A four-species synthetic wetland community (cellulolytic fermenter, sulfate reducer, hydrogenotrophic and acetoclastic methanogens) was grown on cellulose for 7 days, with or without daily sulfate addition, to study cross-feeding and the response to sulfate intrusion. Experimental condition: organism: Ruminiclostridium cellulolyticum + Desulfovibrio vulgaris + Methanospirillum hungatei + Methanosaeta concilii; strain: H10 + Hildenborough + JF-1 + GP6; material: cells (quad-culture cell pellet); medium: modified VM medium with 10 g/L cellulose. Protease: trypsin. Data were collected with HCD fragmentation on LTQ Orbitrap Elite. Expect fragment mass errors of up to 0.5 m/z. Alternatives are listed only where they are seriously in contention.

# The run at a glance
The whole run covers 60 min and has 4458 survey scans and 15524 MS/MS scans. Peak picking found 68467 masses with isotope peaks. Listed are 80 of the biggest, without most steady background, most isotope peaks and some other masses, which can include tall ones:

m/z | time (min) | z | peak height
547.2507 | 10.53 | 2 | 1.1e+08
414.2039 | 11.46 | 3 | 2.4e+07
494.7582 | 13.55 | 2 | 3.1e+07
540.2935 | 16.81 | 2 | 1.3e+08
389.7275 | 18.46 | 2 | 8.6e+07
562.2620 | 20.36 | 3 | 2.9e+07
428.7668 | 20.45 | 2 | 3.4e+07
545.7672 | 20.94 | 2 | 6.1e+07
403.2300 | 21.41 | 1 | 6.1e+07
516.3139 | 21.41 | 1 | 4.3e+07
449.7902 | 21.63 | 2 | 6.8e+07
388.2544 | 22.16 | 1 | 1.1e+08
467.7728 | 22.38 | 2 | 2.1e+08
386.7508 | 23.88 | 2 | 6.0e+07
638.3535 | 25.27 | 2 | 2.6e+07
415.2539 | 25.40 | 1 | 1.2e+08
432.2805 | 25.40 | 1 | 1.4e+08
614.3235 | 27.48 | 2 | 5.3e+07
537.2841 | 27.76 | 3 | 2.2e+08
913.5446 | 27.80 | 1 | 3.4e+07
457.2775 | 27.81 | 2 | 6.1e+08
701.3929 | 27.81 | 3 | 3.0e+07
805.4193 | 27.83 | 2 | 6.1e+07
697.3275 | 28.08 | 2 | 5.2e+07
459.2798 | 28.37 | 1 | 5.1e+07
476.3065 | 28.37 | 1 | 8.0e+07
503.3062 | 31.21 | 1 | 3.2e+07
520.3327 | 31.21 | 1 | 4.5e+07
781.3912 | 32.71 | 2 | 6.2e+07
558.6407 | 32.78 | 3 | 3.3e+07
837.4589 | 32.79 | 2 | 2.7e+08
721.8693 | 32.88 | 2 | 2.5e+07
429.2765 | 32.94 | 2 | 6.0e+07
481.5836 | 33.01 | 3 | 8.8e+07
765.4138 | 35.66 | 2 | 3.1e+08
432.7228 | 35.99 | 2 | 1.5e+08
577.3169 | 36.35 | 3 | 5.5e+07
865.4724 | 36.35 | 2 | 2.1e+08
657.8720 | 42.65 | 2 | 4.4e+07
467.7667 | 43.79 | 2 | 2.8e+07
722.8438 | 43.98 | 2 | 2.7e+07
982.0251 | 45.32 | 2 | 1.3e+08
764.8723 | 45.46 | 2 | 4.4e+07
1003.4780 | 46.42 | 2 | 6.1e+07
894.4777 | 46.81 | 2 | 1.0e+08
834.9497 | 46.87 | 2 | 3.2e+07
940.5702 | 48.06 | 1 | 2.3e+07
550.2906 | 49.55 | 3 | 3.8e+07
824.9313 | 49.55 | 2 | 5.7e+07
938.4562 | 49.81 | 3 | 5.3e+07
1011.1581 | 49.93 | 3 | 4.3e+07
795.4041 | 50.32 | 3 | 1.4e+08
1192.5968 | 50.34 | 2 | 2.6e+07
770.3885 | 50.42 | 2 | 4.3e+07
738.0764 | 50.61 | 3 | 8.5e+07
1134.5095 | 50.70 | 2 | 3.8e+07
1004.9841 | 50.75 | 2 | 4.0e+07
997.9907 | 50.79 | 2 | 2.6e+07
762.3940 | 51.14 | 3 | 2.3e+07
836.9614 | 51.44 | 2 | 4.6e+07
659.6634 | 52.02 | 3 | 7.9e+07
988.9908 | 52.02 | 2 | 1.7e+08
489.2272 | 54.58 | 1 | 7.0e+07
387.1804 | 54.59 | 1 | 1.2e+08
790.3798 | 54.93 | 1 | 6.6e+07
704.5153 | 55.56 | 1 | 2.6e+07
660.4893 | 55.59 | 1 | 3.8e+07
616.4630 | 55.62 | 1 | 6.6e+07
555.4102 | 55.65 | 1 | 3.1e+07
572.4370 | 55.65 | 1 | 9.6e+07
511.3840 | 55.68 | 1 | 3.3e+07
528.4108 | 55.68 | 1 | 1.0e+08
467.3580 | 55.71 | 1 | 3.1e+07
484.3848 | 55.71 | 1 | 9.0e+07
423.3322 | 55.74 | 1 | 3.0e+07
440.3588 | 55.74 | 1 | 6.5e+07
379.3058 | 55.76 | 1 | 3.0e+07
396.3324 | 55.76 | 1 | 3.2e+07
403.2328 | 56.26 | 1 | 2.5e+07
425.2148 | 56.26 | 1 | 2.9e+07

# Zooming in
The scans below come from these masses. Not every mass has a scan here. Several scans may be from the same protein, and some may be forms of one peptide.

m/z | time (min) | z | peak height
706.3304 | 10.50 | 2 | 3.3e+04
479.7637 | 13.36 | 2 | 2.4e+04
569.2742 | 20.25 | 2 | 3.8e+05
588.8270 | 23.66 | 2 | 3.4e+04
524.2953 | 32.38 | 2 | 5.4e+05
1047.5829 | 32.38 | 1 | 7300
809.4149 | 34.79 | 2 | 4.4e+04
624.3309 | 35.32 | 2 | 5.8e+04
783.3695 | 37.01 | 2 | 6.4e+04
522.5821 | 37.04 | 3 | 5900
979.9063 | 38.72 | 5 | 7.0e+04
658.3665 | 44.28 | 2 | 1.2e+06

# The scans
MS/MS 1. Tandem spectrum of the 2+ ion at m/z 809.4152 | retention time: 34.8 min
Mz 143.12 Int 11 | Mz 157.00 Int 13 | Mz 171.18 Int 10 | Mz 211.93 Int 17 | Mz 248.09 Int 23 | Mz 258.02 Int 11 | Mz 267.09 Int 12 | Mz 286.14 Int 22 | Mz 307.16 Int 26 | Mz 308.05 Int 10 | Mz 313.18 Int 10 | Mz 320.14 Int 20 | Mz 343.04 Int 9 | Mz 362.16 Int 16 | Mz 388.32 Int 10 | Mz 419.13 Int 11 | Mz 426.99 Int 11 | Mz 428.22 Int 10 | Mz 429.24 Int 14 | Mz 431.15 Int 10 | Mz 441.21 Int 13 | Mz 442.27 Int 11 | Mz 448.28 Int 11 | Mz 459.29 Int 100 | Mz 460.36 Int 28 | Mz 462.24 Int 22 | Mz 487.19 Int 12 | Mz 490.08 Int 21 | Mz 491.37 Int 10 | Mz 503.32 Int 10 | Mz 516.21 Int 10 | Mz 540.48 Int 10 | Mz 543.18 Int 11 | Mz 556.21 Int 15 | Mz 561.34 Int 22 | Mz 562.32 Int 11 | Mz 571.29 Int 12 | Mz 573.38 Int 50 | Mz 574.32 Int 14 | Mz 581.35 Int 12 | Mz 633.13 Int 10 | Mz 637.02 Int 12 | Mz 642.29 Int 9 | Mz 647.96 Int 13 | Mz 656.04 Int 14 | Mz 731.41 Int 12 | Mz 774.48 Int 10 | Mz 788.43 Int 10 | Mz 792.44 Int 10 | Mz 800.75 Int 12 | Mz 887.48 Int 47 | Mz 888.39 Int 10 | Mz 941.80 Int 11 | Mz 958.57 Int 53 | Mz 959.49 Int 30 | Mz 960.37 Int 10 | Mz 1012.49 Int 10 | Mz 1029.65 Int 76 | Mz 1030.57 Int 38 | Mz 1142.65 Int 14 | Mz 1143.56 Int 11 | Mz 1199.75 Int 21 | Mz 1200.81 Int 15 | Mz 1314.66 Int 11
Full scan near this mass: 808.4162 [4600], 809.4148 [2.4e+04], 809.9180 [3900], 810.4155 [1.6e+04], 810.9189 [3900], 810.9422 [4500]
ID: VGFDGLAANSINPNTK
How sure: very strong, 99%
Other contenders: none
From: Extracellular solute-binding protein family 1 (Ccel_2458, B8I622)
Fragment annotation:
Mz 143.12 Int 11 unknown | Mz 157.00 Int 13 b2 | Mz 171.18 Int 10 unknown | Mz 211.93 Int 17 unknown | Mz 248.09 Int 23 y2 | Mz 258.02 Int 11 unknown | Mz 267.09 Int 12 unknown | Mz 286.14 Int 22 b3-H2O | Mz 307.16 Int 26 unknown | Mz 308.05 Int 10 unknown | Mz 313.18 Int 10 unknown | Mz 320.14 Int 20 unknown | Mz 343.04 Int 9 unknown | Mz 362.16 Int 16 y3 | Mz 388.32 Int 10 unknown | Mz 419.13 Int 11 b4 | Mz 426.99 Int 11 unknown | Mz 428.22 Int 10 unknown | Mz 429.24 Int 14 unknown | Mz 431.15 Int 10 unknown | Mz 441.21 Int 13 unknown | Mz 442.27 Int 11 unknown | Mz 448.28 Int 11 a5 | Mz 459.29 Int 100 y4 | Mz 460.36 Int 28 y4 M+1 | Mz 462.24 Int 22 unknown | Mz 487.19 Int 12 unknown | Mz 490.08 Int 21 unknown | Mz 491.37 Int 10 unknown | Mz 503.32 Int 10 unknown | Mz 516.21 Int 10 unknown | Mz 540.48 Int 10 unknown | Mz 543.18 Int 11 unknown | Mz 556.21 Int 15 unknown | Mz 561.34 Int 22 a6 | Mz 562.32 Int 11 unknown | Mz 571.29 Int 12 b6-H2O | Mz 573.38 Int 50 y5 | Mz 574.32 Int 14 y5 M+1 | Mz 581.35 Int 12 unknown | Mz 633.13 Int 10 unknown | Mz 637.02 Int 12 unknown | Mz 642.29 Int 9 b7-H2O | Mz 647.96 Int 13 unknown | Mz 656.04 Int 14 unknown | Mz 731.41 Int 12 b8 | Mz 774.48 Int 10 unknown | Mz 788.43 Int 10 unknown | Mz 792.44 Int 10 unknown | Mz 800.75 Int 12 unknown | Mz 887.48 Int 47 y8 | Mz 888.39 Int 10 y8 M+1 | Mz 941.80 Int 11 unknown | Mz 958.57 Int 53 y9 | Mz 959.49 Int 30 y9 M+1 | Mz 960.37 Int 10 unknown | Mz 1012.49 Int 10 unknown | Mz 1029.65 Int 76 y10 | Mz 1030.57 Int 38 y10 M+1 | Mz 1142.65 Int 14 y11 | Mz 1143.56 Int 11 y11 M+1 | Mz 1199.75 Int 21 y12 | Mz 1200.81 Int 15 y12 M+1 | Mz 1314.66 Int 11 y13

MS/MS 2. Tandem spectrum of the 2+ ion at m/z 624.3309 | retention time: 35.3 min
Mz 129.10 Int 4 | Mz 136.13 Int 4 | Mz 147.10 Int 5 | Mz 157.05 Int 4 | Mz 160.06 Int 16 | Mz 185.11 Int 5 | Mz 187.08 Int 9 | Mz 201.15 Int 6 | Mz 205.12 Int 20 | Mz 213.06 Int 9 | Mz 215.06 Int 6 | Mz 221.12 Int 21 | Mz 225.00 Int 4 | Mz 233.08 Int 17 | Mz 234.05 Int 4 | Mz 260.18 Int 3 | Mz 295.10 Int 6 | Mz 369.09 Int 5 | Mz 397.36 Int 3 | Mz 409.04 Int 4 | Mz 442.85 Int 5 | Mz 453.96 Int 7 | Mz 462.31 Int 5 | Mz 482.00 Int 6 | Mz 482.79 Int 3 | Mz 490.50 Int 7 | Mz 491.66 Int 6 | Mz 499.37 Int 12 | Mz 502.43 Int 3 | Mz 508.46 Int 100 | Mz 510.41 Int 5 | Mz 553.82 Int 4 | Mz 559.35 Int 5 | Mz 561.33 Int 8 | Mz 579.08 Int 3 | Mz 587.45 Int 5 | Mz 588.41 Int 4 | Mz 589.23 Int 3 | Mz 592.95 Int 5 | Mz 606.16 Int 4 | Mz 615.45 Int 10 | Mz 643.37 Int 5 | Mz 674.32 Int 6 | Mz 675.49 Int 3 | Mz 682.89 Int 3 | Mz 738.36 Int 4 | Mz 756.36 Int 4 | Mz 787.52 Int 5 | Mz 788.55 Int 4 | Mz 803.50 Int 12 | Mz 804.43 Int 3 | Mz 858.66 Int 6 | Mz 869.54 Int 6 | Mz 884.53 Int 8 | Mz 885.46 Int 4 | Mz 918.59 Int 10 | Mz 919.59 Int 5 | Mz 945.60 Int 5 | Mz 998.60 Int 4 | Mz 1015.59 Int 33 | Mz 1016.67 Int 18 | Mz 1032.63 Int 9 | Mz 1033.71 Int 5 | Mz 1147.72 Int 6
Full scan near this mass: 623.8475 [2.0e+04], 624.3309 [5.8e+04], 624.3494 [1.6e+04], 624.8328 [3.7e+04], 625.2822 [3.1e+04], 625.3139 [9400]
ID: MTPDSTIELIK
How sure: very strong, 98%
Other contenders: none
From: NADH dehydrogenase (Ubiquinone) 24 kDa subunit (Ccel_2305, B8I4Y8)
Fragment annotation:
Mz 129.10 Int 4 y1-H2O | Mz 136.13 Int 4 unknown | Mz 147.10 Int 5 y1 | Mz 157.05 Int 4 unknown | Mz 160.06 Int 16 unknown | Mz 185.11 Int 5 unknown | Mz 187.08 Int 9 unknown | Mz 201.15 Int 6 unknown | Mz 205.12 Int 20 a2 | Mz 213.06 Int 9 unknown | Mz 215.06 Int 6 b2-H2O | Mz 221.12 Int 21 unknown | Mz 225.00 Int 4 unknown | Mz 233.08 Int 17 b2 | Mz 234.05 Int 4 unknown | Mz 260.18 Int 3 y2 | Mz 295.10 Int 6 unknown | Mz 369.09 Int 5 unknown | Mz 397.36 Int 3 unknown | Mz 409.04 Int 4 unknown | Mz 442.85 Int 5 unknown | Mz 453.96 Int 7 unknown | Mz 462.31 Int 5 unknown | Mz 482.00 Int 6 unknown | Mz 482.79 Int 3 unknown | Mz 490.50 Int 7 unknown | Mz 491.66 Int 6 unknown | Mz 499.37 Int 12 y9-H2O^2 | Mz 502.43 Int 3 y4 | Mz 508.46 Int 100 y9^2 | Mz 510.41 Int 5 unknown | Mz 553.82 Int 4 unknown | Mz 559.35 Int 5 unknown | Mz 561.33 Int 8 unknown | Mz 579.08 Int 3 unknown | Mz 587.45 Int 5 unknown | Mz 588.41 Int 4 unknown | Mz 589.23 Int 3 unknown | Mz 592.95 Int 5 unknown | Mz 606.16 Int 4 unknown | Mz 615.45 Int 10 y5 | Mz 643.37 Int 5 unknown | Mz 674.32 Int 6 unknown | Mz 675.49 Int 3 unknown | Mz 682.89 Int 3 unknown | Mz 738.36 Int 4 unknown | Mz 756.36 Int 4 unknown | Mz 787.52 Int 5 unknown | Mz 788.55 Int 4 unknown | Mz 803.50 Int 12 y7 | Mz 804.43 Int 3 y7 M+1 | Mz 858.66 Int 6 unknown | Mz 869.54 Int 6 unknown | Mz 884.53 Int 8 unknown | Mz 885.46 Int 4 unknown | Mz 918.59 Int 10 y8 | Mz 919.59 Int 5 y8 M+1 | Mz 945.60 Int 5 unknown | Mz 998.60 Int 4 y9-NH3 | Mz 1015.59 Int 33 y9 | Mz 1016.67 Int 18 y9 M+1 | Mz 1032.63 Int 9 unknown | Mz 1033.71 Int 5 unknown | Mz 1147.72 Int 6 unknown

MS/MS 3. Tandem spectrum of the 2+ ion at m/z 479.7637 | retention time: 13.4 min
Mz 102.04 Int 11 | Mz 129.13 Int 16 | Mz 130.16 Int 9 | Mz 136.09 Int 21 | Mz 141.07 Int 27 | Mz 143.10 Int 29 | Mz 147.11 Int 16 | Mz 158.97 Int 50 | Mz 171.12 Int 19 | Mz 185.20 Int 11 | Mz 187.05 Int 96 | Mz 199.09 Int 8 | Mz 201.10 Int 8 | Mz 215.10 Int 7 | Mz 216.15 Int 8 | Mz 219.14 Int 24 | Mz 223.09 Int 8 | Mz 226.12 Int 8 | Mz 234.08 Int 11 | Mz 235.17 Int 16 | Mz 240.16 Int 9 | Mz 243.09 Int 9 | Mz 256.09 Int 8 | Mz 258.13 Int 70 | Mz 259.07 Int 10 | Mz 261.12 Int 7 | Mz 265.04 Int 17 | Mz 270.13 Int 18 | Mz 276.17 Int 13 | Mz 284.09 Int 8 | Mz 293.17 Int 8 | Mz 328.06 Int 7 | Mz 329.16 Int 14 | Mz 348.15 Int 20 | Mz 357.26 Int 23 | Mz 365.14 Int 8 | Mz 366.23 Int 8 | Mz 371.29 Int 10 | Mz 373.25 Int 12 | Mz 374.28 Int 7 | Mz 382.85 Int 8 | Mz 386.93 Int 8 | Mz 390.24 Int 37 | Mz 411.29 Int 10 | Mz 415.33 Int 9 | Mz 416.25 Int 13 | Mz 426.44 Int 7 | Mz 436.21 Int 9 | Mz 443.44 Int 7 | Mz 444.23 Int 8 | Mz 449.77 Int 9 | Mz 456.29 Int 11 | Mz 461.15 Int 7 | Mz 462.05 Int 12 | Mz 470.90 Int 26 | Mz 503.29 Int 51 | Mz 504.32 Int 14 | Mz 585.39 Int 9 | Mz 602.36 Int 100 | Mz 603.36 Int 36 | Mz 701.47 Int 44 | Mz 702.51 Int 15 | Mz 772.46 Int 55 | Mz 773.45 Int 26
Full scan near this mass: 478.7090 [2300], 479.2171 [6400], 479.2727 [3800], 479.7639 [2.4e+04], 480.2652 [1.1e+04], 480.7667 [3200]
ID: GEAVVINEK
How sure: very strong, 99%
Other contenders: none
From: Flagellar motor switch protein FliN (fliN, Q72G17, Nitratidesulfovibrio vulgaris)
Fragment annotation:
Mz 102.04 Int 11 unknown | Mz 129.13 Int 16 y1-H2O | Mz 130.16 Int 9 unknown | Mz 136.09 Int 21 unknown | Mz 141.07 Int 27 unknown | Mz 143.10 Int 29 unknown | Mz 147.11 Int 16 y1 | Mz 158.97 Int 50 a2 | Mz 171.12 Int 19 unknown | Mz 185.20 Int 11 unknown | Mz 187.05 Int 96 b2 | Mz 199.09 Int 8 unknown | Mz 201.10 Int 8 unknown | Mz 215.10 Int 7 unknown | Mz 216.15 Int 8 unknown | Mz 219.14 Int 24 unknown | Mz 223.09 Int 8 unknown | Mz 226.12 Int 8 unknown | Mz 234.08 Int 11 unknown | Mz 235.17 Int 16 unknown | Mz 240.16 Int 9 b3-H2O | Mz 243.09 Int 9 unknown | Mz 256.09 Int 8 unknown | Mz 258.13 Int 70 b3 | Mz 259.07 Int 10 unknown | Mz 261.12 Int 7 unknown | Mz 265.04 Int 17 unknown | Mz 270.13 Int 18 unknown | Mz 276.17 Int 13 y2 | Mz 284.09 Int 8 unknown | Mz 293.17 Int 8 unknown | Mz 328.06 Int 7 unknown | Mz 329.16 Int 14 unknown | Mz 348.15 Int 20 unknown | Mz 357.26 Int 23 b4 | Mz 365.14 Int 8 unknown | Mz 366.23 Int 8 unknown | Mz 371.29 Int 10 unknown | Mz 373.25 Int 12 unknown | Mz 374.28 Int 7 unknown | Mz 382.85 Int 8 unknown | Mz 386.93 Int 8 y7^2 | Mz 390.24 Int 37 y3 | Mz 411.29 Int 10 unknown | Mz 415.33 Int 9 unknown | Mz 416.25 Int 13 unknown | Mz 426.44 Int 7 unknown | Mz 436.21 Int 9 unknown | Mz 443.44 Int 7 unknown | Mz 444.23 Int 8 unknown | Mz 449.77 Int 9 unknown | Mz 456.29 Int 11 b5 | Mz 461.15 Int 7 unknown | Mz 462.05 Int 12 unknown | Mz 470.90 Int 26 prec-H2O^2 | Mz 503.29 Int 51 y4 | Mz 504.32 Int 14 y4 M+1 | Mz 585.39 Int 9 unknown | Mz 602.36 Int 100 y5 | Mz 603.36 Int 36 y5 M+1 | Mz 701.47 Int 44 y6 | Mz 702.51 Int 15 y6 M+1 | Mz 772.46 Int 55 y7 | Mz 773.45 Int 26 y7 M+1

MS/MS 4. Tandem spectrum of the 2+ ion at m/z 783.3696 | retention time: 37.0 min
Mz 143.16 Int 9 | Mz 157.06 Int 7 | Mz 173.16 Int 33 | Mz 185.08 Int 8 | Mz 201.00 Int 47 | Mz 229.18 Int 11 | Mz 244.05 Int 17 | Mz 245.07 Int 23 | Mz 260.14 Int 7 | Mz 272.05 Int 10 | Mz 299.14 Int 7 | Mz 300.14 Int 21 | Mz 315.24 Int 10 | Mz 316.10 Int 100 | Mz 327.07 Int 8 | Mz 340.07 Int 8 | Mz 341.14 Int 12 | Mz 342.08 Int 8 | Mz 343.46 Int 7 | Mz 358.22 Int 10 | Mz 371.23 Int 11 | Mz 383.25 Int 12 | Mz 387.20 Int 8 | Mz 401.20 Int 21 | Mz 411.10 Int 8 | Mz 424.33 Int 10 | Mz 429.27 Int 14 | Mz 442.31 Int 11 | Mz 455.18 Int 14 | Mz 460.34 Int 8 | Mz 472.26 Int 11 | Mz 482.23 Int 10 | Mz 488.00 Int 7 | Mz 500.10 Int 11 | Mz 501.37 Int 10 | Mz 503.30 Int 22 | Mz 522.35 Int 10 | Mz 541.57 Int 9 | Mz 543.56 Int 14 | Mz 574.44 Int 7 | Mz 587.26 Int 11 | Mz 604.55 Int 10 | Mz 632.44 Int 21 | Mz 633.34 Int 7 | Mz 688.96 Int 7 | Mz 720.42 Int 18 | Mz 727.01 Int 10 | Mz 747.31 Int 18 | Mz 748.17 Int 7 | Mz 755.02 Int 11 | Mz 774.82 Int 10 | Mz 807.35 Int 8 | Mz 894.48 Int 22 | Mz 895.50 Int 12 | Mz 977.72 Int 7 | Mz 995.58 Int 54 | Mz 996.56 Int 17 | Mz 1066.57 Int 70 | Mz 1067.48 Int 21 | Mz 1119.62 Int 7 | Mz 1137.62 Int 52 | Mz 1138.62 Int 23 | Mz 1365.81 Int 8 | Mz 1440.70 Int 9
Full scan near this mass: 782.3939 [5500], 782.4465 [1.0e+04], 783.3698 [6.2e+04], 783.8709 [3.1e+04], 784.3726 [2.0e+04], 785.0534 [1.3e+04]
ID: AEDLAATFDENEIK
How sure: very strong, 99%
Other contenders: none
From: Nucleic acid binding OB-fold tRNA/helicase-type (Ccel_3023, B8I8Y3)
Fragment annotation:
Mz 143.16 Int 9 unknown | Mz 157.06 Int 7 unknown | Mz 173.16 Int 33 a2 | Mz 185.08 Int 8 unknown | Mz 201.00 Int 47 b2 | Mz 229.18 Int 11 unknown | Mz 244.05 Int 17 unknown | Mz 245.07 Int 23 unknown | Mz 260.14 Int 7 y2 | Mz 272.05 Int 10 unknown | Mz 299.14 Int 7 b3-NH3 | Mz 300.14 Int 21 unknown | Mz 315.24 Int 10 unknown | Mz 316.10 Int 100 b3 | Mz 327.07 Int 8 unknown | Mz 340.07 Int 8 unknown | Mz 341.14 Int 12 unknown | Mz 342.08 Int 8 unknown | Mz 343.46 Int 7 unknown | Mz 358.22 Int 10 unknown | Mz 371.23 Int 11 y3-H2O | Mz 383.25 Int 12 unknown | Mz 387.20 Int 8 unknown | Mz 401.20 Int 21 a4 | Mz 411.10 Int 8 unknown | Mz 424.33 Int 10 unknown | Mz 429.27 Int 14 b4 | Mz 442.31 Int 11 unknown | Mz 455.18 Int 14 unknown | Mz 460.34 Int 8 unknown | Mz 472.26 Int 11 a5 | Mz 482.23 Int 10 b5-H2O | Mz 488.00 Int 7 unknown | Mz 500.10 Int 11 unknown | Mz 501.37 Int 10 unknown | Mz 503.30 Int 22 y4 | Mz 522.35 Int 10 unknown | Mz 541.57 Int 9 unknown | Mz 543.56 Int 14 unknown | Mz 574.44 Int 7 unknown | Mz 587.26 Int 11 unknown | Mz 604.55 Int 10 unknown | Mz 632.44 Int 21 y5 | Mz 633.34 Int 7 y5 M+1 | Mz 688.96 Int 7 unknown | Mz 720.42 Int 18 unknown | Mz 727.01 Int 10 unknown | Mz 747.31 Int 18 y6 | Mz 748.17 Int 7 y6 M+1 | Mz 755.02 Int 11 unknown | Mz 774.82 Int 10 unknown | Mz 807.35 Int 8 unknown | Mz 894.48 Int 22 y7 | Mz 895.50 Int 12 y7 M+1 | Mz 977.72 Int 7 unknown | Mz 995.58 Int 54 y8 | Mz 996.56 Int 17 y8 M+1 | Mz 1066.57 Int 70 y9 | Mz 1067.48 Int 21 y9 M+1 | Mz 1119.62 Int 7 y10-H2O | Mz 1137.62 Int 52 y10 | Mz 1138.62 Int 23 y10 M+1 | Mz 1365.81 Int 8 y12 | Mz 1440.70 Int 9 unknown

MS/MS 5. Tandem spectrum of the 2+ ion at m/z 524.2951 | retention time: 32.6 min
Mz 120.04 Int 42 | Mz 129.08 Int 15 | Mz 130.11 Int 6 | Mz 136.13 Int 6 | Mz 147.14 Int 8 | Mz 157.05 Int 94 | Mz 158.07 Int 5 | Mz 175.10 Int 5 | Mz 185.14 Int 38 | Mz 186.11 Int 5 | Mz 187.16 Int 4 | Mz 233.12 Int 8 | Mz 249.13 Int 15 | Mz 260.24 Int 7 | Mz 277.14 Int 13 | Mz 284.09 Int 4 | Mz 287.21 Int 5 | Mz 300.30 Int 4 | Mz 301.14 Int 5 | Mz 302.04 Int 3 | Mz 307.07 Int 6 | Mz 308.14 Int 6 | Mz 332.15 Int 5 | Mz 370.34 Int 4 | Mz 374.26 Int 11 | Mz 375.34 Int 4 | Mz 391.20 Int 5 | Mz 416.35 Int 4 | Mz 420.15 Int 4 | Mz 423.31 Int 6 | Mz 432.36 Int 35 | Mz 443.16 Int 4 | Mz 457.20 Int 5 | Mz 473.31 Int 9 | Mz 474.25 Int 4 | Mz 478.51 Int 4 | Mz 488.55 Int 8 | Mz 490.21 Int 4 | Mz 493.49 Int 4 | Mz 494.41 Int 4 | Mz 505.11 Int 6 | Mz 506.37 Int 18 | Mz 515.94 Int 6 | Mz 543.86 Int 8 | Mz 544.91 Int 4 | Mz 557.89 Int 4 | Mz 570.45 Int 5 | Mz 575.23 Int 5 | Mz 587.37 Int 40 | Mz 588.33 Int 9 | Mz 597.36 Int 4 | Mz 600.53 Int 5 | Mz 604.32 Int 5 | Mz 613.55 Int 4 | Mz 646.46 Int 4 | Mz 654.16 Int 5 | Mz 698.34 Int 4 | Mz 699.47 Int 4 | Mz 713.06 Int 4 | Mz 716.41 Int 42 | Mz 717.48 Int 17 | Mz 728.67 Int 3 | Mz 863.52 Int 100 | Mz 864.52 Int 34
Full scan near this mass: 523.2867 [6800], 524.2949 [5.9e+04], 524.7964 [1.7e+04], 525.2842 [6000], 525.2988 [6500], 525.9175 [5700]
ID: ALFENVNIK
How sure: very strong, 99%
Other contenders: none
From: ABC transporter related (Ccel_1367, B8I1C3)
Fragment annotation:
Mz 120.04 Int 42 Imm-F | Mz 129.08 Int 15 y1-H2O | Mz 130.11 Int 6 unknown | Mz 136.13 Int 6 unknown | Mz 147.14 Int 8 y1 | Mz 157.05 Int 94 a2 | Mz 158.07 Int 5 unknown | Mz 175.10 Int 5 unknown | Mz 185.14 Int 38 b2 | Mz 186.11 Int 5 unknown | Mz 187.16 Int 4 unknown | Mz 233.12 Int 8 unknown | Mz 249.13 Int 15 unknown | Mz 260.24 Int 7 y2 | Mz 277.14 Int 13 unknown | Mz 284.09 Int 4 unknown | Mz 287.21 Int 5 unknown | Mz 300.30 Int 4 unknown | Mz 301.14 Int 5 unknown | Mz 302.04 Int 3 unknown | Mz 307.07 Int 6 unknown | Mz 308.14 Int 6 unknown | Mz 332.15 Int 5 b3 | Mz 370.34 Int 4 unknown | Mz 374.26 Int 11 y3 | Mz 375.34 Int 4 y3 M+1 | Mz 391.20 Int 5 unknown | Mz 416.35 Int 4 unknown | Mz 420.15 Int 4 unknown | Mz 423.31 Int 6 unknown | Mz 432.36 Int 35 y7^2 | Mz 443.16 Int 4 b4-H2O | Mz 457.20 Int 5 unknown | Mz 473.31 Int 9 y4 | Mz 474.25 Int 4 y4 M+1 | Mz 478.51 Int 4 unknown | Mz 488.55 Int 8 unknown | Mz 490.21 Int 4 unknown | Mz 493.49 Int 4 unknown | Mz 494.41 Int 4 unknown | Mz 505.11 Int 6 unknown | Mz 506.37 Int 18 unknown | Mz 515.94 Int 6 unknown | Mz 543.86 Int 8 unknown | Mz 544.91 Int 4 unknown | Mz 557.89 Int 4 unknown | Mz 570.45 Int 5 unknown | Mz 575.23 Int 5 b5 | Mz 587.37 Int 40 y5 | Mz 588.33 Int 9 y5 M+1 | Mz 597.36 Int 4 unknown | Mz 600.53 Int 5 unknown | Mz 604.32 Int 5 unknown | Mz 613.55 Int 4 unknown | Mz 646.46 Int 4 unknown | Mz 654.16 Int 5 unknown | Mz 698.34 Int 4 y6-H2O | Mz 699.47 Int 4 unknown | Mz 713.06 Int 4 unknown | Mz 716.41 Int 42 y6 | Mz 717.48 Int 17 y6 M+1 | Mz 728.67 Int 3 unknown | Mz 863.52 Int 100 y7 | Mz 864.52 Int 34 y7 M+1

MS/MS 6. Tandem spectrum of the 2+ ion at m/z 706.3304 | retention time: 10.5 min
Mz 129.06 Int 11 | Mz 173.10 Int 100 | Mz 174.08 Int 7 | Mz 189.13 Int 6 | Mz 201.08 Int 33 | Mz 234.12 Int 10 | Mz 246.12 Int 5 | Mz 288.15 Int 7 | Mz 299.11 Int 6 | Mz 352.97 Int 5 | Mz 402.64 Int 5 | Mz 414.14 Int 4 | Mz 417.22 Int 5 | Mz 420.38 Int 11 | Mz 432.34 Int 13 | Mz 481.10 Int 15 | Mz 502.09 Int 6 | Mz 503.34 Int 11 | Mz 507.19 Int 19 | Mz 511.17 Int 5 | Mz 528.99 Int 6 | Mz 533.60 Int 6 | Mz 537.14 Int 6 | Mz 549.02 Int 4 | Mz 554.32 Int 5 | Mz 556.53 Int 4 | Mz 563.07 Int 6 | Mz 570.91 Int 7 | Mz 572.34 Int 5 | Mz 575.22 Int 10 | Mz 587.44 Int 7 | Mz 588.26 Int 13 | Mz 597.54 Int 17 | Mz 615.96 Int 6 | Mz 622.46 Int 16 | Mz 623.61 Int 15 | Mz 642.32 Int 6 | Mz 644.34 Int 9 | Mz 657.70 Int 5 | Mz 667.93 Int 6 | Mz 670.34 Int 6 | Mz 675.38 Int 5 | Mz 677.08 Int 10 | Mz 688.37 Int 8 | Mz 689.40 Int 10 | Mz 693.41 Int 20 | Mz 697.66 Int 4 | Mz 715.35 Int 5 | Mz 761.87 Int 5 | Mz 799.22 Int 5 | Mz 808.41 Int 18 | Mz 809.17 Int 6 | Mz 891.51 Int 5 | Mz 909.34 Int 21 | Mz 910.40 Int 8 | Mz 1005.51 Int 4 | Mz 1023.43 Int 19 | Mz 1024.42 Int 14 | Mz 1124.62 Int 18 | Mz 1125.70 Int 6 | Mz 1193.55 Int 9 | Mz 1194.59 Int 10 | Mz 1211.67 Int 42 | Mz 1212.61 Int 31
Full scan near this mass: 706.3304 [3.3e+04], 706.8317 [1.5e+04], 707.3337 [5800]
ID: TVSTNTDAN(deam)SSVSK
How sure: very strong, 99%
Other contenders: none
From: Nucleic acid binding OB-fold tRNA/helicase-type (Ccel_3023, B8I8Y3)
Fragment annotation:
Mz 129.06 Int 11 y1-H2O | Mz 173.10 Int 100 a2 | Mz 174.08 Int 7 unknown | Mz 189.13 Int 6 unknown | Mz 201.08 Int 33 b2 | Mz 234.12 Int 10 y2 | Mz 246.12 Int 5 unknown | Mz 288.15 Int 7 b3 | Mz 299.11 Int 6 unknown | Mz 352.97 Int 5 unknown | Mz 402.64 Int 5 unknown | Mz 414.14 Int 4 unknown | Mz 417.22 Int 5 unknown | Mz 420.38 Int 11 y4 | Mz 432.34 Int 13 unknown | Mz 481.10 Int 15 unknown | Mz 502.09 Int 6 unknown | Mz 503.34 Int 11 b5 | Mz 507.19 Int 19 y5 | Mz 511.17 Int 5 unknown | Mz 528.99 Int 6 unknown | Mz 533.60 Int 6 unknown | Mz 537.14 Int 6 unknown | Mz 549.02 Int 4 unknown | Mz 554.32 Int 5 unknown | Mz 556.53 Int 4 unknown | Mz 563.07 Int 6 y11^2 | Mz 570.91 Int 7 unknown | Mz 572.34 Int 5 unknown | Mz 575.22 Int 10 unknown | Mz 587.44 Int 7 b6-NH3 | Mz 588.26 Int 13 unknown | Mz 597.54 Int 17 y12-H2O^2 | Mz 615.96 Int 6 unknown | Mz 622.46 Int 16 y6 | Mz 623.61 Int 15 unknown | Mz 642.32 Int 6 unknown | Mz 644.34 Int 9 unknown | Mz 657.70 Int 5 unknown | Mz 667.93 Int 6 unknown | Mz 670.34 Int 6 unknown | Mz 675.38 Int 5 y7-H2O | Mz 677.08 Int 10 unknown | Mz 688.37 Int 8 unknown | Mz 689.40 Int 10 unknown | Mz 693.41 Int 20 y7 | Mz 697.66 Int 4 unknown | Mz 715.35 Int 5 unknown | Mz 761.87 Int 5 unknown | Mz 799.22 Int 5 unknown | Mz 808.41 Int 18 y8 | Mz 809.17 Int 6 unknown | Mz 891.51 Int 5 y9-H2O | Mz 909.34 Int 21 y9 | Mz 910.40 Int 8 y9 M+1 | Mz 1005.51 Int 4 y10-H2O | Mz 1023.43 Int 19 y10 | Mz 1024.42 Int 14 y10 M+1 | Mz 1124.62 Int 18 y11 | Mz 1125.70 Int 6 y11 M+1 | Mz 1193.55 Int 9 y12-H2O | Mz 1194.59 Int 10 y12-NH3 | Mz 1211.67 Int 42 y12 | Mz 1212.61 Int 31 y12 M+1

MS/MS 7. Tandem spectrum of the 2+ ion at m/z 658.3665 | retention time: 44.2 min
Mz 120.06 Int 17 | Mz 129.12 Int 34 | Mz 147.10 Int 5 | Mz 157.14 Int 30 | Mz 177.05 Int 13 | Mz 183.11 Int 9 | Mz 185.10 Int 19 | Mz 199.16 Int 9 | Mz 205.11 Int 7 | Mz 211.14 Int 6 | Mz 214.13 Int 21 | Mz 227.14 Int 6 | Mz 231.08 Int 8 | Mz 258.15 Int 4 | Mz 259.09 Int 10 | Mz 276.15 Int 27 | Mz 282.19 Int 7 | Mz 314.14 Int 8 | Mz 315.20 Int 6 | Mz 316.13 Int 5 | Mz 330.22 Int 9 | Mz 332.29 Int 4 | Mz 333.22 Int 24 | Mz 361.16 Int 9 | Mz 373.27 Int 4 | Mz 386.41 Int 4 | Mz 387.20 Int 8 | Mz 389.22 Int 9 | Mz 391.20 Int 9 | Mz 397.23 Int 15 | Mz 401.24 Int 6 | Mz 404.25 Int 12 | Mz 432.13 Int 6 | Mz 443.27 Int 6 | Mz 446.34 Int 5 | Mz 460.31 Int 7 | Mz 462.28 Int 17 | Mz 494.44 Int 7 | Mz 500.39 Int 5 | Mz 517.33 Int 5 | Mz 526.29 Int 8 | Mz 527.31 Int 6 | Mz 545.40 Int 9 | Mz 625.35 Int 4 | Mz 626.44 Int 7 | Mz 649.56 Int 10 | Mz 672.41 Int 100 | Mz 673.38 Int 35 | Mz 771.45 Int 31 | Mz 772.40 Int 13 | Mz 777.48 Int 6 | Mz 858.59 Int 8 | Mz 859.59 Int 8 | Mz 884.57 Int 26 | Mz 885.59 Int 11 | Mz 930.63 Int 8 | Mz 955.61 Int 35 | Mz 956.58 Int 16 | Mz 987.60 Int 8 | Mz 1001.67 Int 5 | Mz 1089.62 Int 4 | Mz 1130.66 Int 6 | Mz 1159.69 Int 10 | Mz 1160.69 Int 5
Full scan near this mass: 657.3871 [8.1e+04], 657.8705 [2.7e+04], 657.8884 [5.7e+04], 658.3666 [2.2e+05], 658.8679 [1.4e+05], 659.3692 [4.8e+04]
ID: GVGFALVPIADEK
How sure: very strong, 99%
Other contenders: none
From: Extracellular solute-binding protein family 1 (Ccel_2458, B8I622)
Fragment annotation:
Mz 120.06 Int 17 Imm-F | Mz 129.12 Int 34 a2 | Mz 147.10 Int 5 y1 | Mz 157.14 Int 30 b2 | Mz 177.05 Int 13 unknown | Mz 183.11 Int 9 unknown | Mz 185.10 Int 19 unknown | Mz 199.16 Int 9 unknown | Mz 205.11 Int 7 unknown | Mz 211.14 Int 6 unknown | Mz 214.13 Int 21 b3 | Mz 227.14 Int 6 unknown | Mz 231.08 Int 8 unknown | Mz 258.15 Int 4 y2-H2O | Mz 259.09 Int 10 y2-NH3 | Mz 276.15 Int 27 y2 | Mz 282.19 Int 7 unknown | Mz 314.14 Int 8 unknown | Mz 315.20 Int 6 unknown | Mz 316.13 Int 5 unknown | Mz 330.22 Int 9 unknown | Mz 332.29 Int 4 unknown | Mz 333.22 Int 24 a4 | Mz 361.16 Int 9 b4 | Mz 373.27 Int 4 y3-H2O | Mz 386.41 Int 4 y7^2 | Mz 387.20 Int 8 unknown | Mz 389.22 Int 9 unknown | Mz 391.20 Int 9 y3 | Mz 397.23 Int 15 unknown | Mz 401.24 Int 6 unknown | Mz 404.25 Int 12 a5 | Mz 432.13 Int 6 b5 | Mz 443.27 Int 6 unknown | Mz 446.34 Int 5 unknown | Mz 460.31 Int 7 unknown | Mz 462.28 Int 17 y4 | Mz 494.44 Int 7 unknown | Mz 500.39 Int 5 unknown | Mz 517.33 Int 5 a6 | Mz 526.29 Int 8 unknown | Mz 527.31 Int 6 unknown | Mz 545.40 Int 9 b6 | Mz 625.35 Int 4 unknown | Mz 626.44 Int 7 b7-H2O | Mz 649.56 Int 10 prec-H2O^2 | Mz 672.41 Int 100 y6 | Mz 673.38 Int 35 y6 M+1 | Mz 771.45 Int 31 y7 | Mz 772.40 Int 13 y7 M+1 | Mz 777.48 Int 6 unknown | Mz 858.59 Int 8 unknown | Mz 859.59 Int 8 unknown | Mz 884.57 Int 26 y8 | Mz 885.59 Int 11 y8 M+1 | Mz 930.63 Int 8 unknown | Mz 955.61 Int 35 y9 | Mz 956.58 Int 16 y9 M+1 | Mz 987.60 Int 8 unknown | Mz 1001.67 Int 5 unknown | Mz 1089.62 Int 4 unknown | Mz 1130.66 Int 6 unknown | Mz 1159.69 Int 10 y11 | Mz 1160.69 Int 5 y11 M+1

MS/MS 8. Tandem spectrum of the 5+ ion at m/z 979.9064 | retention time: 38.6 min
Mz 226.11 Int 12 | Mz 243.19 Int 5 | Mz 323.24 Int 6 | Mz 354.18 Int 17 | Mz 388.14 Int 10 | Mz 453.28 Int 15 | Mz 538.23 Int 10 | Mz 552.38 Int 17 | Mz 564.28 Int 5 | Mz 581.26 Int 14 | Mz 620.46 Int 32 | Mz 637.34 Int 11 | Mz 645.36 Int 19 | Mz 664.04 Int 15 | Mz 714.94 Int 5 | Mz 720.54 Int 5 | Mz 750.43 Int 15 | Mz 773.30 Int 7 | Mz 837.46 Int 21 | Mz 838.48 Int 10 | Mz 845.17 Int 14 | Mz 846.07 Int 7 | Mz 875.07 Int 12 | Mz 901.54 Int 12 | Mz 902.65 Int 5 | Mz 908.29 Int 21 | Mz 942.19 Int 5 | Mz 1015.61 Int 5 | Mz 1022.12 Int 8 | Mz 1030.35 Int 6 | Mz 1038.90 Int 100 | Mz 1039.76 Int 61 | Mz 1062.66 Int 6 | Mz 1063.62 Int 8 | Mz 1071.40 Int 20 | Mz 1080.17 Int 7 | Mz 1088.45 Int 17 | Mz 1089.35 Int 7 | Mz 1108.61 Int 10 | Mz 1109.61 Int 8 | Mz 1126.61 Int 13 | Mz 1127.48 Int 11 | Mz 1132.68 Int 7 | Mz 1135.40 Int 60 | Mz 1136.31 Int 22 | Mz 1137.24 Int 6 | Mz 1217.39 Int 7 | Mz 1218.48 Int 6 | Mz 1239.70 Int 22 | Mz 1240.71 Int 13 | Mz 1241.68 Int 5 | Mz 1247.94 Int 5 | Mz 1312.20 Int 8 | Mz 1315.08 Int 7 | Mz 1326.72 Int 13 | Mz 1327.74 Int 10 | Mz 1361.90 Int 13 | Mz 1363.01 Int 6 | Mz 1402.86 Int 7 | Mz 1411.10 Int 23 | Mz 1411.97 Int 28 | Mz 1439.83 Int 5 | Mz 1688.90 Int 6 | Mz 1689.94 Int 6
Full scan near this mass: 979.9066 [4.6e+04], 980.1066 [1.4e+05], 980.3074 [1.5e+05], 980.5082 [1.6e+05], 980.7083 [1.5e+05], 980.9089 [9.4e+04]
ID: unidentified

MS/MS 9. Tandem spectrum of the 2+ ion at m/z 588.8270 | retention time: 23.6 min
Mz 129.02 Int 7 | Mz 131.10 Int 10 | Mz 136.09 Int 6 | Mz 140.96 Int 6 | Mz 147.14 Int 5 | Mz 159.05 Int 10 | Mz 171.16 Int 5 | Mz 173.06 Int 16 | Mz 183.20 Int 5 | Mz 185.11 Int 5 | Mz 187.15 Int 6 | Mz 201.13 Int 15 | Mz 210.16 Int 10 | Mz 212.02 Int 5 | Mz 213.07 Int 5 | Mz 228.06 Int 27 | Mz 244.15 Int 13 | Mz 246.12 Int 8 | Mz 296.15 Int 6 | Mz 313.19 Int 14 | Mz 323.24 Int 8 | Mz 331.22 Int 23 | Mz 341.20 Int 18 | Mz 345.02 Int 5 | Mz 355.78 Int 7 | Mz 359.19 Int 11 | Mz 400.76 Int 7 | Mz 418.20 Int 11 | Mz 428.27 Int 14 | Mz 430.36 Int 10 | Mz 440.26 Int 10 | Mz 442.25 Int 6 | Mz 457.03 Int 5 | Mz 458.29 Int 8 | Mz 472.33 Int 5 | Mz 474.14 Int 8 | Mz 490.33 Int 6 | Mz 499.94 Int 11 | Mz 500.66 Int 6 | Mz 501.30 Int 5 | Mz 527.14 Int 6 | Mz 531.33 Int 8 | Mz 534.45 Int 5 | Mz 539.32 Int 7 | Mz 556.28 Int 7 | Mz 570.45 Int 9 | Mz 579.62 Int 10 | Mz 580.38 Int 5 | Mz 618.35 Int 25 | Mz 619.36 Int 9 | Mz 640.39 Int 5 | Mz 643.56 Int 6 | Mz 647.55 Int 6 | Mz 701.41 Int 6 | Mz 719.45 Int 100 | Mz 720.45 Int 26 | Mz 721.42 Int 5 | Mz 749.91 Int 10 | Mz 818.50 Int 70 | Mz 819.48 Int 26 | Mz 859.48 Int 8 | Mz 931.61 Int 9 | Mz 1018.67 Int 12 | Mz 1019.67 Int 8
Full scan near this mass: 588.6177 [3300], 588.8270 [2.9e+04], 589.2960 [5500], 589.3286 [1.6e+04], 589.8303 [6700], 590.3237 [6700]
ID: GTSLVTSISSPK
How sure: very strong, 99%
Other contenders: none
From: non-reducing end alpha-L-arabinofuranosidase (Ccel_1036, B8I9D8)
Fragment annotation:
Mz 129.02 Int 7 y1-H2O | Mz 131.10 Int 10 a2 | Mz 136.09 Int 6 unknown | Mz 140.96 Int 6 unknown | Mz 147.14 Int 5 y1 | Mz 159.05 Int 10 b2 | Mz 171.16 Int 5 unknown | Mz 173.06 Int 16 unknown | Mz 183.20 Int 5 unknown | Mz 185.11 Int 5 unknown | Mz 187.15 Int 6 unknown | Mz 201.13 Int 15 unknown | Mz 210.16 Int 10 unknown | Mz 212.02 Int 5 unknown | Mz 213.07 Int 5 unknown | Mz 228.06 Int 27 b3-H2O | Mz 244.15 Int 13 y2 | Mz 246.12 Int 8 b3 | Mz 296.15 Int 6 unknown | Mz 313.19 Int 14 y3-H2O | Mz 323.24 Int 8 unknown | Mz 331.22 Int 23 y3 | Mz 341.20 Int 18 b4-H2O | Mz 345.02 Int 5 unknown | Mz 355.78 Int 7 unknown | Mz 359.19 Int 11 b4 | Mz 400.76 Int 7 unknown | Mz 418.20 Int 11 y4 | Mz 428.27 Int 14 unknown | Mz 430.36 Int 10 a5 | Mz 440.26 Int 10 b5-H2O | Mz 442.25 Int 6 unknown | Mz 457.03 Int 5 unknown | Mz 458.29 Int 8 b5 | Mz 472.33 Int 5 unknown | Mz 474.14 Int 8 unknown | Mz 490.33 Int 6 unknown | Mz 499.94 Int 11 unknown | Mz 500.66 Int 6 unknown | Mz 501.30 Int 5 unknown | Mz 527.14 Int 6 unknown | Mz 531.33 Int 8 y5 | Mz 534.45 Int 5 unknown | Mz 539.32 Int 7 unknown | Mz 556.28 Int 7 unknown | Mz 570.45 Int 9 unknown | Mz 579.62 Int 10 unknown | Mz 580.38 Int 5 unknown | Mz 618.35 Int 25 y6 | Mz 619.36 Int 9 y6 M+1 | Mz 640.39 Int 5 unknown | Mz 643.56 Int 6 unknown | Mz 647.55 Int 6 unknown | Mz 701.41 Int 6 y7-H2O | Mz 719.45 Int 100 y7 | Mz 720.45 Int 26 y7 M+1 | Mz 721.42 Int 5 unknown | Mz 749.91 Int 10 unknown | Mz 818.50 Int 70 y8 | Mz 819.48 Int 26 y8 M+1 | Mz 859.48 Int 8 unknown | Mz 931.61 Int 9 y9 | Mz 1018.67 Int 12 y10 | Mz 1019.67 Int 8 y10 M+1

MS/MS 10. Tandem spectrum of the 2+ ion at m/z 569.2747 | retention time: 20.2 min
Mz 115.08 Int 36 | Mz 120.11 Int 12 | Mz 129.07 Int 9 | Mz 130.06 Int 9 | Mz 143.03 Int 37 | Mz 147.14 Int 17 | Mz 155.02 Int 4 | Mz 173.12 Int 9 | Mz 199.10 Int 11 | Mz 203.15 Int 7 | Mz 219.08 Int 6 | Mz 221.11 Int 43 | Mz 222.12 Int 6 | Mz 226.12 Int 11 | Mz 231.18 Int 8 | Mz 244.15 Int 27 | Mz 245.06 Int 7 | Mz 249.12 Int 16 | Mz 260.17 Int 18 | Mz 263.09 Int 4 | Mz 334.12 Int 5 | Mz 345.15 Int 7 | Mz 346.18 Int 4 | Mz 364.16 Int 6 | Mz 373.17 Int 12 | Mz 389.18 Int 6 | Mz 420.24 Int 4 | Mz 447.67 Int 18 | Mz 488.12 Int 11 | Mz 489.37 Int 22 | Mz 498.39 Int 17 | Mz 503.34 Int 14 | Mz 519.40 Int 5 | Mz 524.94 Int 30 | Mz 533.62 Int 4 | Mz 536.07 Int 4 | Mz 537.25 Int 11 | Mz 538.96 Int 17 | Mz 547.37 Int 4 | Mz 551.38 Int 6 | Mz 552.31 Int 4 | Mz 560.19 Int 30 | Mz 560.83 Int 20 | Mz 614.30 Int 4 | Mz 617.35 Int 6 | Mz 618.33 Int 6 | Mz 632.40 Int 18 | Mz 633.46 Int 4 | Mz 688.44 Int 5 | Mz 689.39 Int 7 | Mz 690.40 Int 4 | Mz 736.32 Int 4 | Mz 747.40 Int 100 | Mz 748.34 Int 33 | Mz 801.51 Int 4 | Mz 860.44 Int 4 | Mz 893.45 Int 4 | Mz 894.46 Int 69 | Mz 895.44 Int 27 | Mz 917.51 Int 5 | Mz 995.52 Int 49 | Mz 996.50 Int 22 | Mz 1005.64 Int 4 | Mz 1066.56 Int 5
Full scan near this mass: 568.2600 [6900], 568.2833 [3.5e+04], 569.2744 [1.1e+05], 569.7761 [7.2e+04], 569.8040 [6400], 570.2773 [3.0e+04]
Compared with scan 4, this peptide measures about 428.19 Da lighter. Recurring here: scan 4's y2, y4, y5, y6, y7, y8 and y9.
ID: AATFDENEIK
How sure: very strong, 99%
Other contenders: none
From: Nucleic acid binding OB-fold tRNA/helicase-type (Ccel_3023, B8I8Y3)
Fragment annotation:
Mz 115.08 Int 36 a2 | Mz 120.11 Int 12 Imm-F | Mz 129.07 Int 9 y1-H2O | Mz 130.06 Int 9 y1-NH3 | Mz 143.03 Int 37 b2 | Mz 147.14 Int 17 y1 | Mz 155.02 Int 4 unknown | Mz 173.12 Int 9 unknown | Mz 199.10 Int 11 unknown | Mz 203.15 Int 7 unknown | Mz 219.08 Int 6 unknown | Mz 221.11 Int 43 unknown | Mz 222.12 Int 6 unknown | Mz 226.12 Int 11 b3-H2O | Mz 231.18 Int 8 unknown | Mz 244.15 Int 27 b3 | Mz 245.06 Int 7 unknown | Mz 249.12 Int 16 unknown | Mz 260.17 Int 18 y2 | Mz 263.09 Int 4 unknown | Mz 334.12 Int 5 unknown | Mz 345.15 Int 7 unknown | Mz 346.18 Int 4 unknown | Mz 364.16 Int 6 unknown | Mz 373.17 Int 12 b4-H2O | Mz 389.18 Int 6 y3 | Mz 420.24 Int 4 unknown | Mz 447.67 Int 18 y7^2 | Mz 488.12 Int 11 unknown | Mz 489.37 Int 22 y8-H2O^2 | Mz 498.39 Int 17 y8^2 | Mz 503.34 Int 14 y4 | Mz 519.40 Int 5 unknown | Mz 524.94 Int 30 y9-H2O^2 | Mz 533.62 Int 4 unknown | Mz 536.07 Int 4 unknown | Mz 537.25 Int 11 unknown | Mz 538.96 Int 17 unknown | Mz 547.37 Int 4 unknown | Mz 551.38 Int 6 unknown | Mz 552.31 Int 4 unknown | Mz 560.19 Int 30 prec-H2O^2 | Mz 560.83 Int 20 unknown | Mz 614.30 Int 4 y5-H2O | Mz 617.35 Int 6 b6-H2O | Mz 618.33 Int 6 unknown | Mz 632.40 Int 18 y5 | Mz 633.46 Int 4 y5 M+1 | Mz 688.44 Int 5 unknown | Mz 689.39 Int 7 unknown | Mz 690.40 Int 4 unknown | Mz 736.32 Int 4 unknown | Mz 747.40 Int 100 y6 | Mz 748.34 Int 33 y6 M+1 | Mz 801.51 Int 4 unknown | Mz 860.44 Int 4 b8-H2O | Mz 893.45 Int 4 unknown | Mz 894.46 Int 69 y7 | Mz 895.44 Int 27 y7 M+1 | Mz 917.51 Int 5 unknown | Mz 995.52 Int 49 y8 | Mz 996.50 Int 22 y8 M+1 | Mz 1005.64 Int 4 unknown | Mz 1066.56 Int 5 y9

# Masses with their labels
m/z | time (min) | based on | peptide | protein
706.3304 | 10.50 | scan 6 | TVSTNTDAN(deam)SSVSK | Nucleic acid binding OB-fold tRNA/helicase-type (B8I8Y3)
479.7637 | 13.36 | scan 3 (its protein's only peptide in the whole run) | GEAVVINEK | fliN (rests on one peptide)
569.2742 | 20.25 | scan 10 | AATFDENEIK | Nucleic acid binding OB-fold tRNA/helicase-type (B8I8Y3)
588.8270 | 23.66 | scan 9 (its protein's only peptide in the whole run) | GTSLVTSISSPK | non-reducing end alpha-L-arabinofuranosidase (B8I9D8) (rests on one peptide)
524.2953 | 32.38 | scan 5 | ALFENVNIK | ABC transporter related (B8I1C3)
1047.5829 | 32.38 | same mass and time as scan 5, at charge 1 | ALFENVNIK | ABC transporter related (B8I1C3)
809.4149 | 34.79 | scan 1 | VGFDGLAANSINPNTK | Extracellular solute-binding protein family 1 (B8I622)
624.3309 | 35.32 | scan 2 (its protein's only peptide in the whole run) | MTPDSTIELIK | NADH dehydrogenase (Ubiquinone) 24 kDa subunit (B8I4Y8) (rests on one peptide)
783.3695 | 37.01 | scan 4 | AEDLAATFDENEIK | Nucleic acid binding OB-fold tRNA/helicase-type (B8I8Y3)
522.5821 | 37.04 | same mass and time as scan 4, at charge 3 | AEDLAATFDENEIK | Nucleic acid binding OB-fold tRNA/helicase-type (B8I8Y3)
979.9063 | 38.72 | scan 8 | unknown | -
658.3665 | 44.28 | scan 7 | GVGFALVPIADEK | Extracellular solute-binding protein family 1 (B8I622)

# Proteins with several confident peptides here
- Scans 1 and 7: 2 peptides of Extracellular solute-binding protein family 1 (Ccel_2458, B8I622). These scans cover residues 340-352 and 444-459 of its 588 residues.
- Scans 4, 6 and 10: 3 peptides of Nucleic acid binding OB-fold tRNA/helicase-type (Ccel_3023, B8I8Y3). These scans cover residues 38-51 and 66-79 of its 163 residues.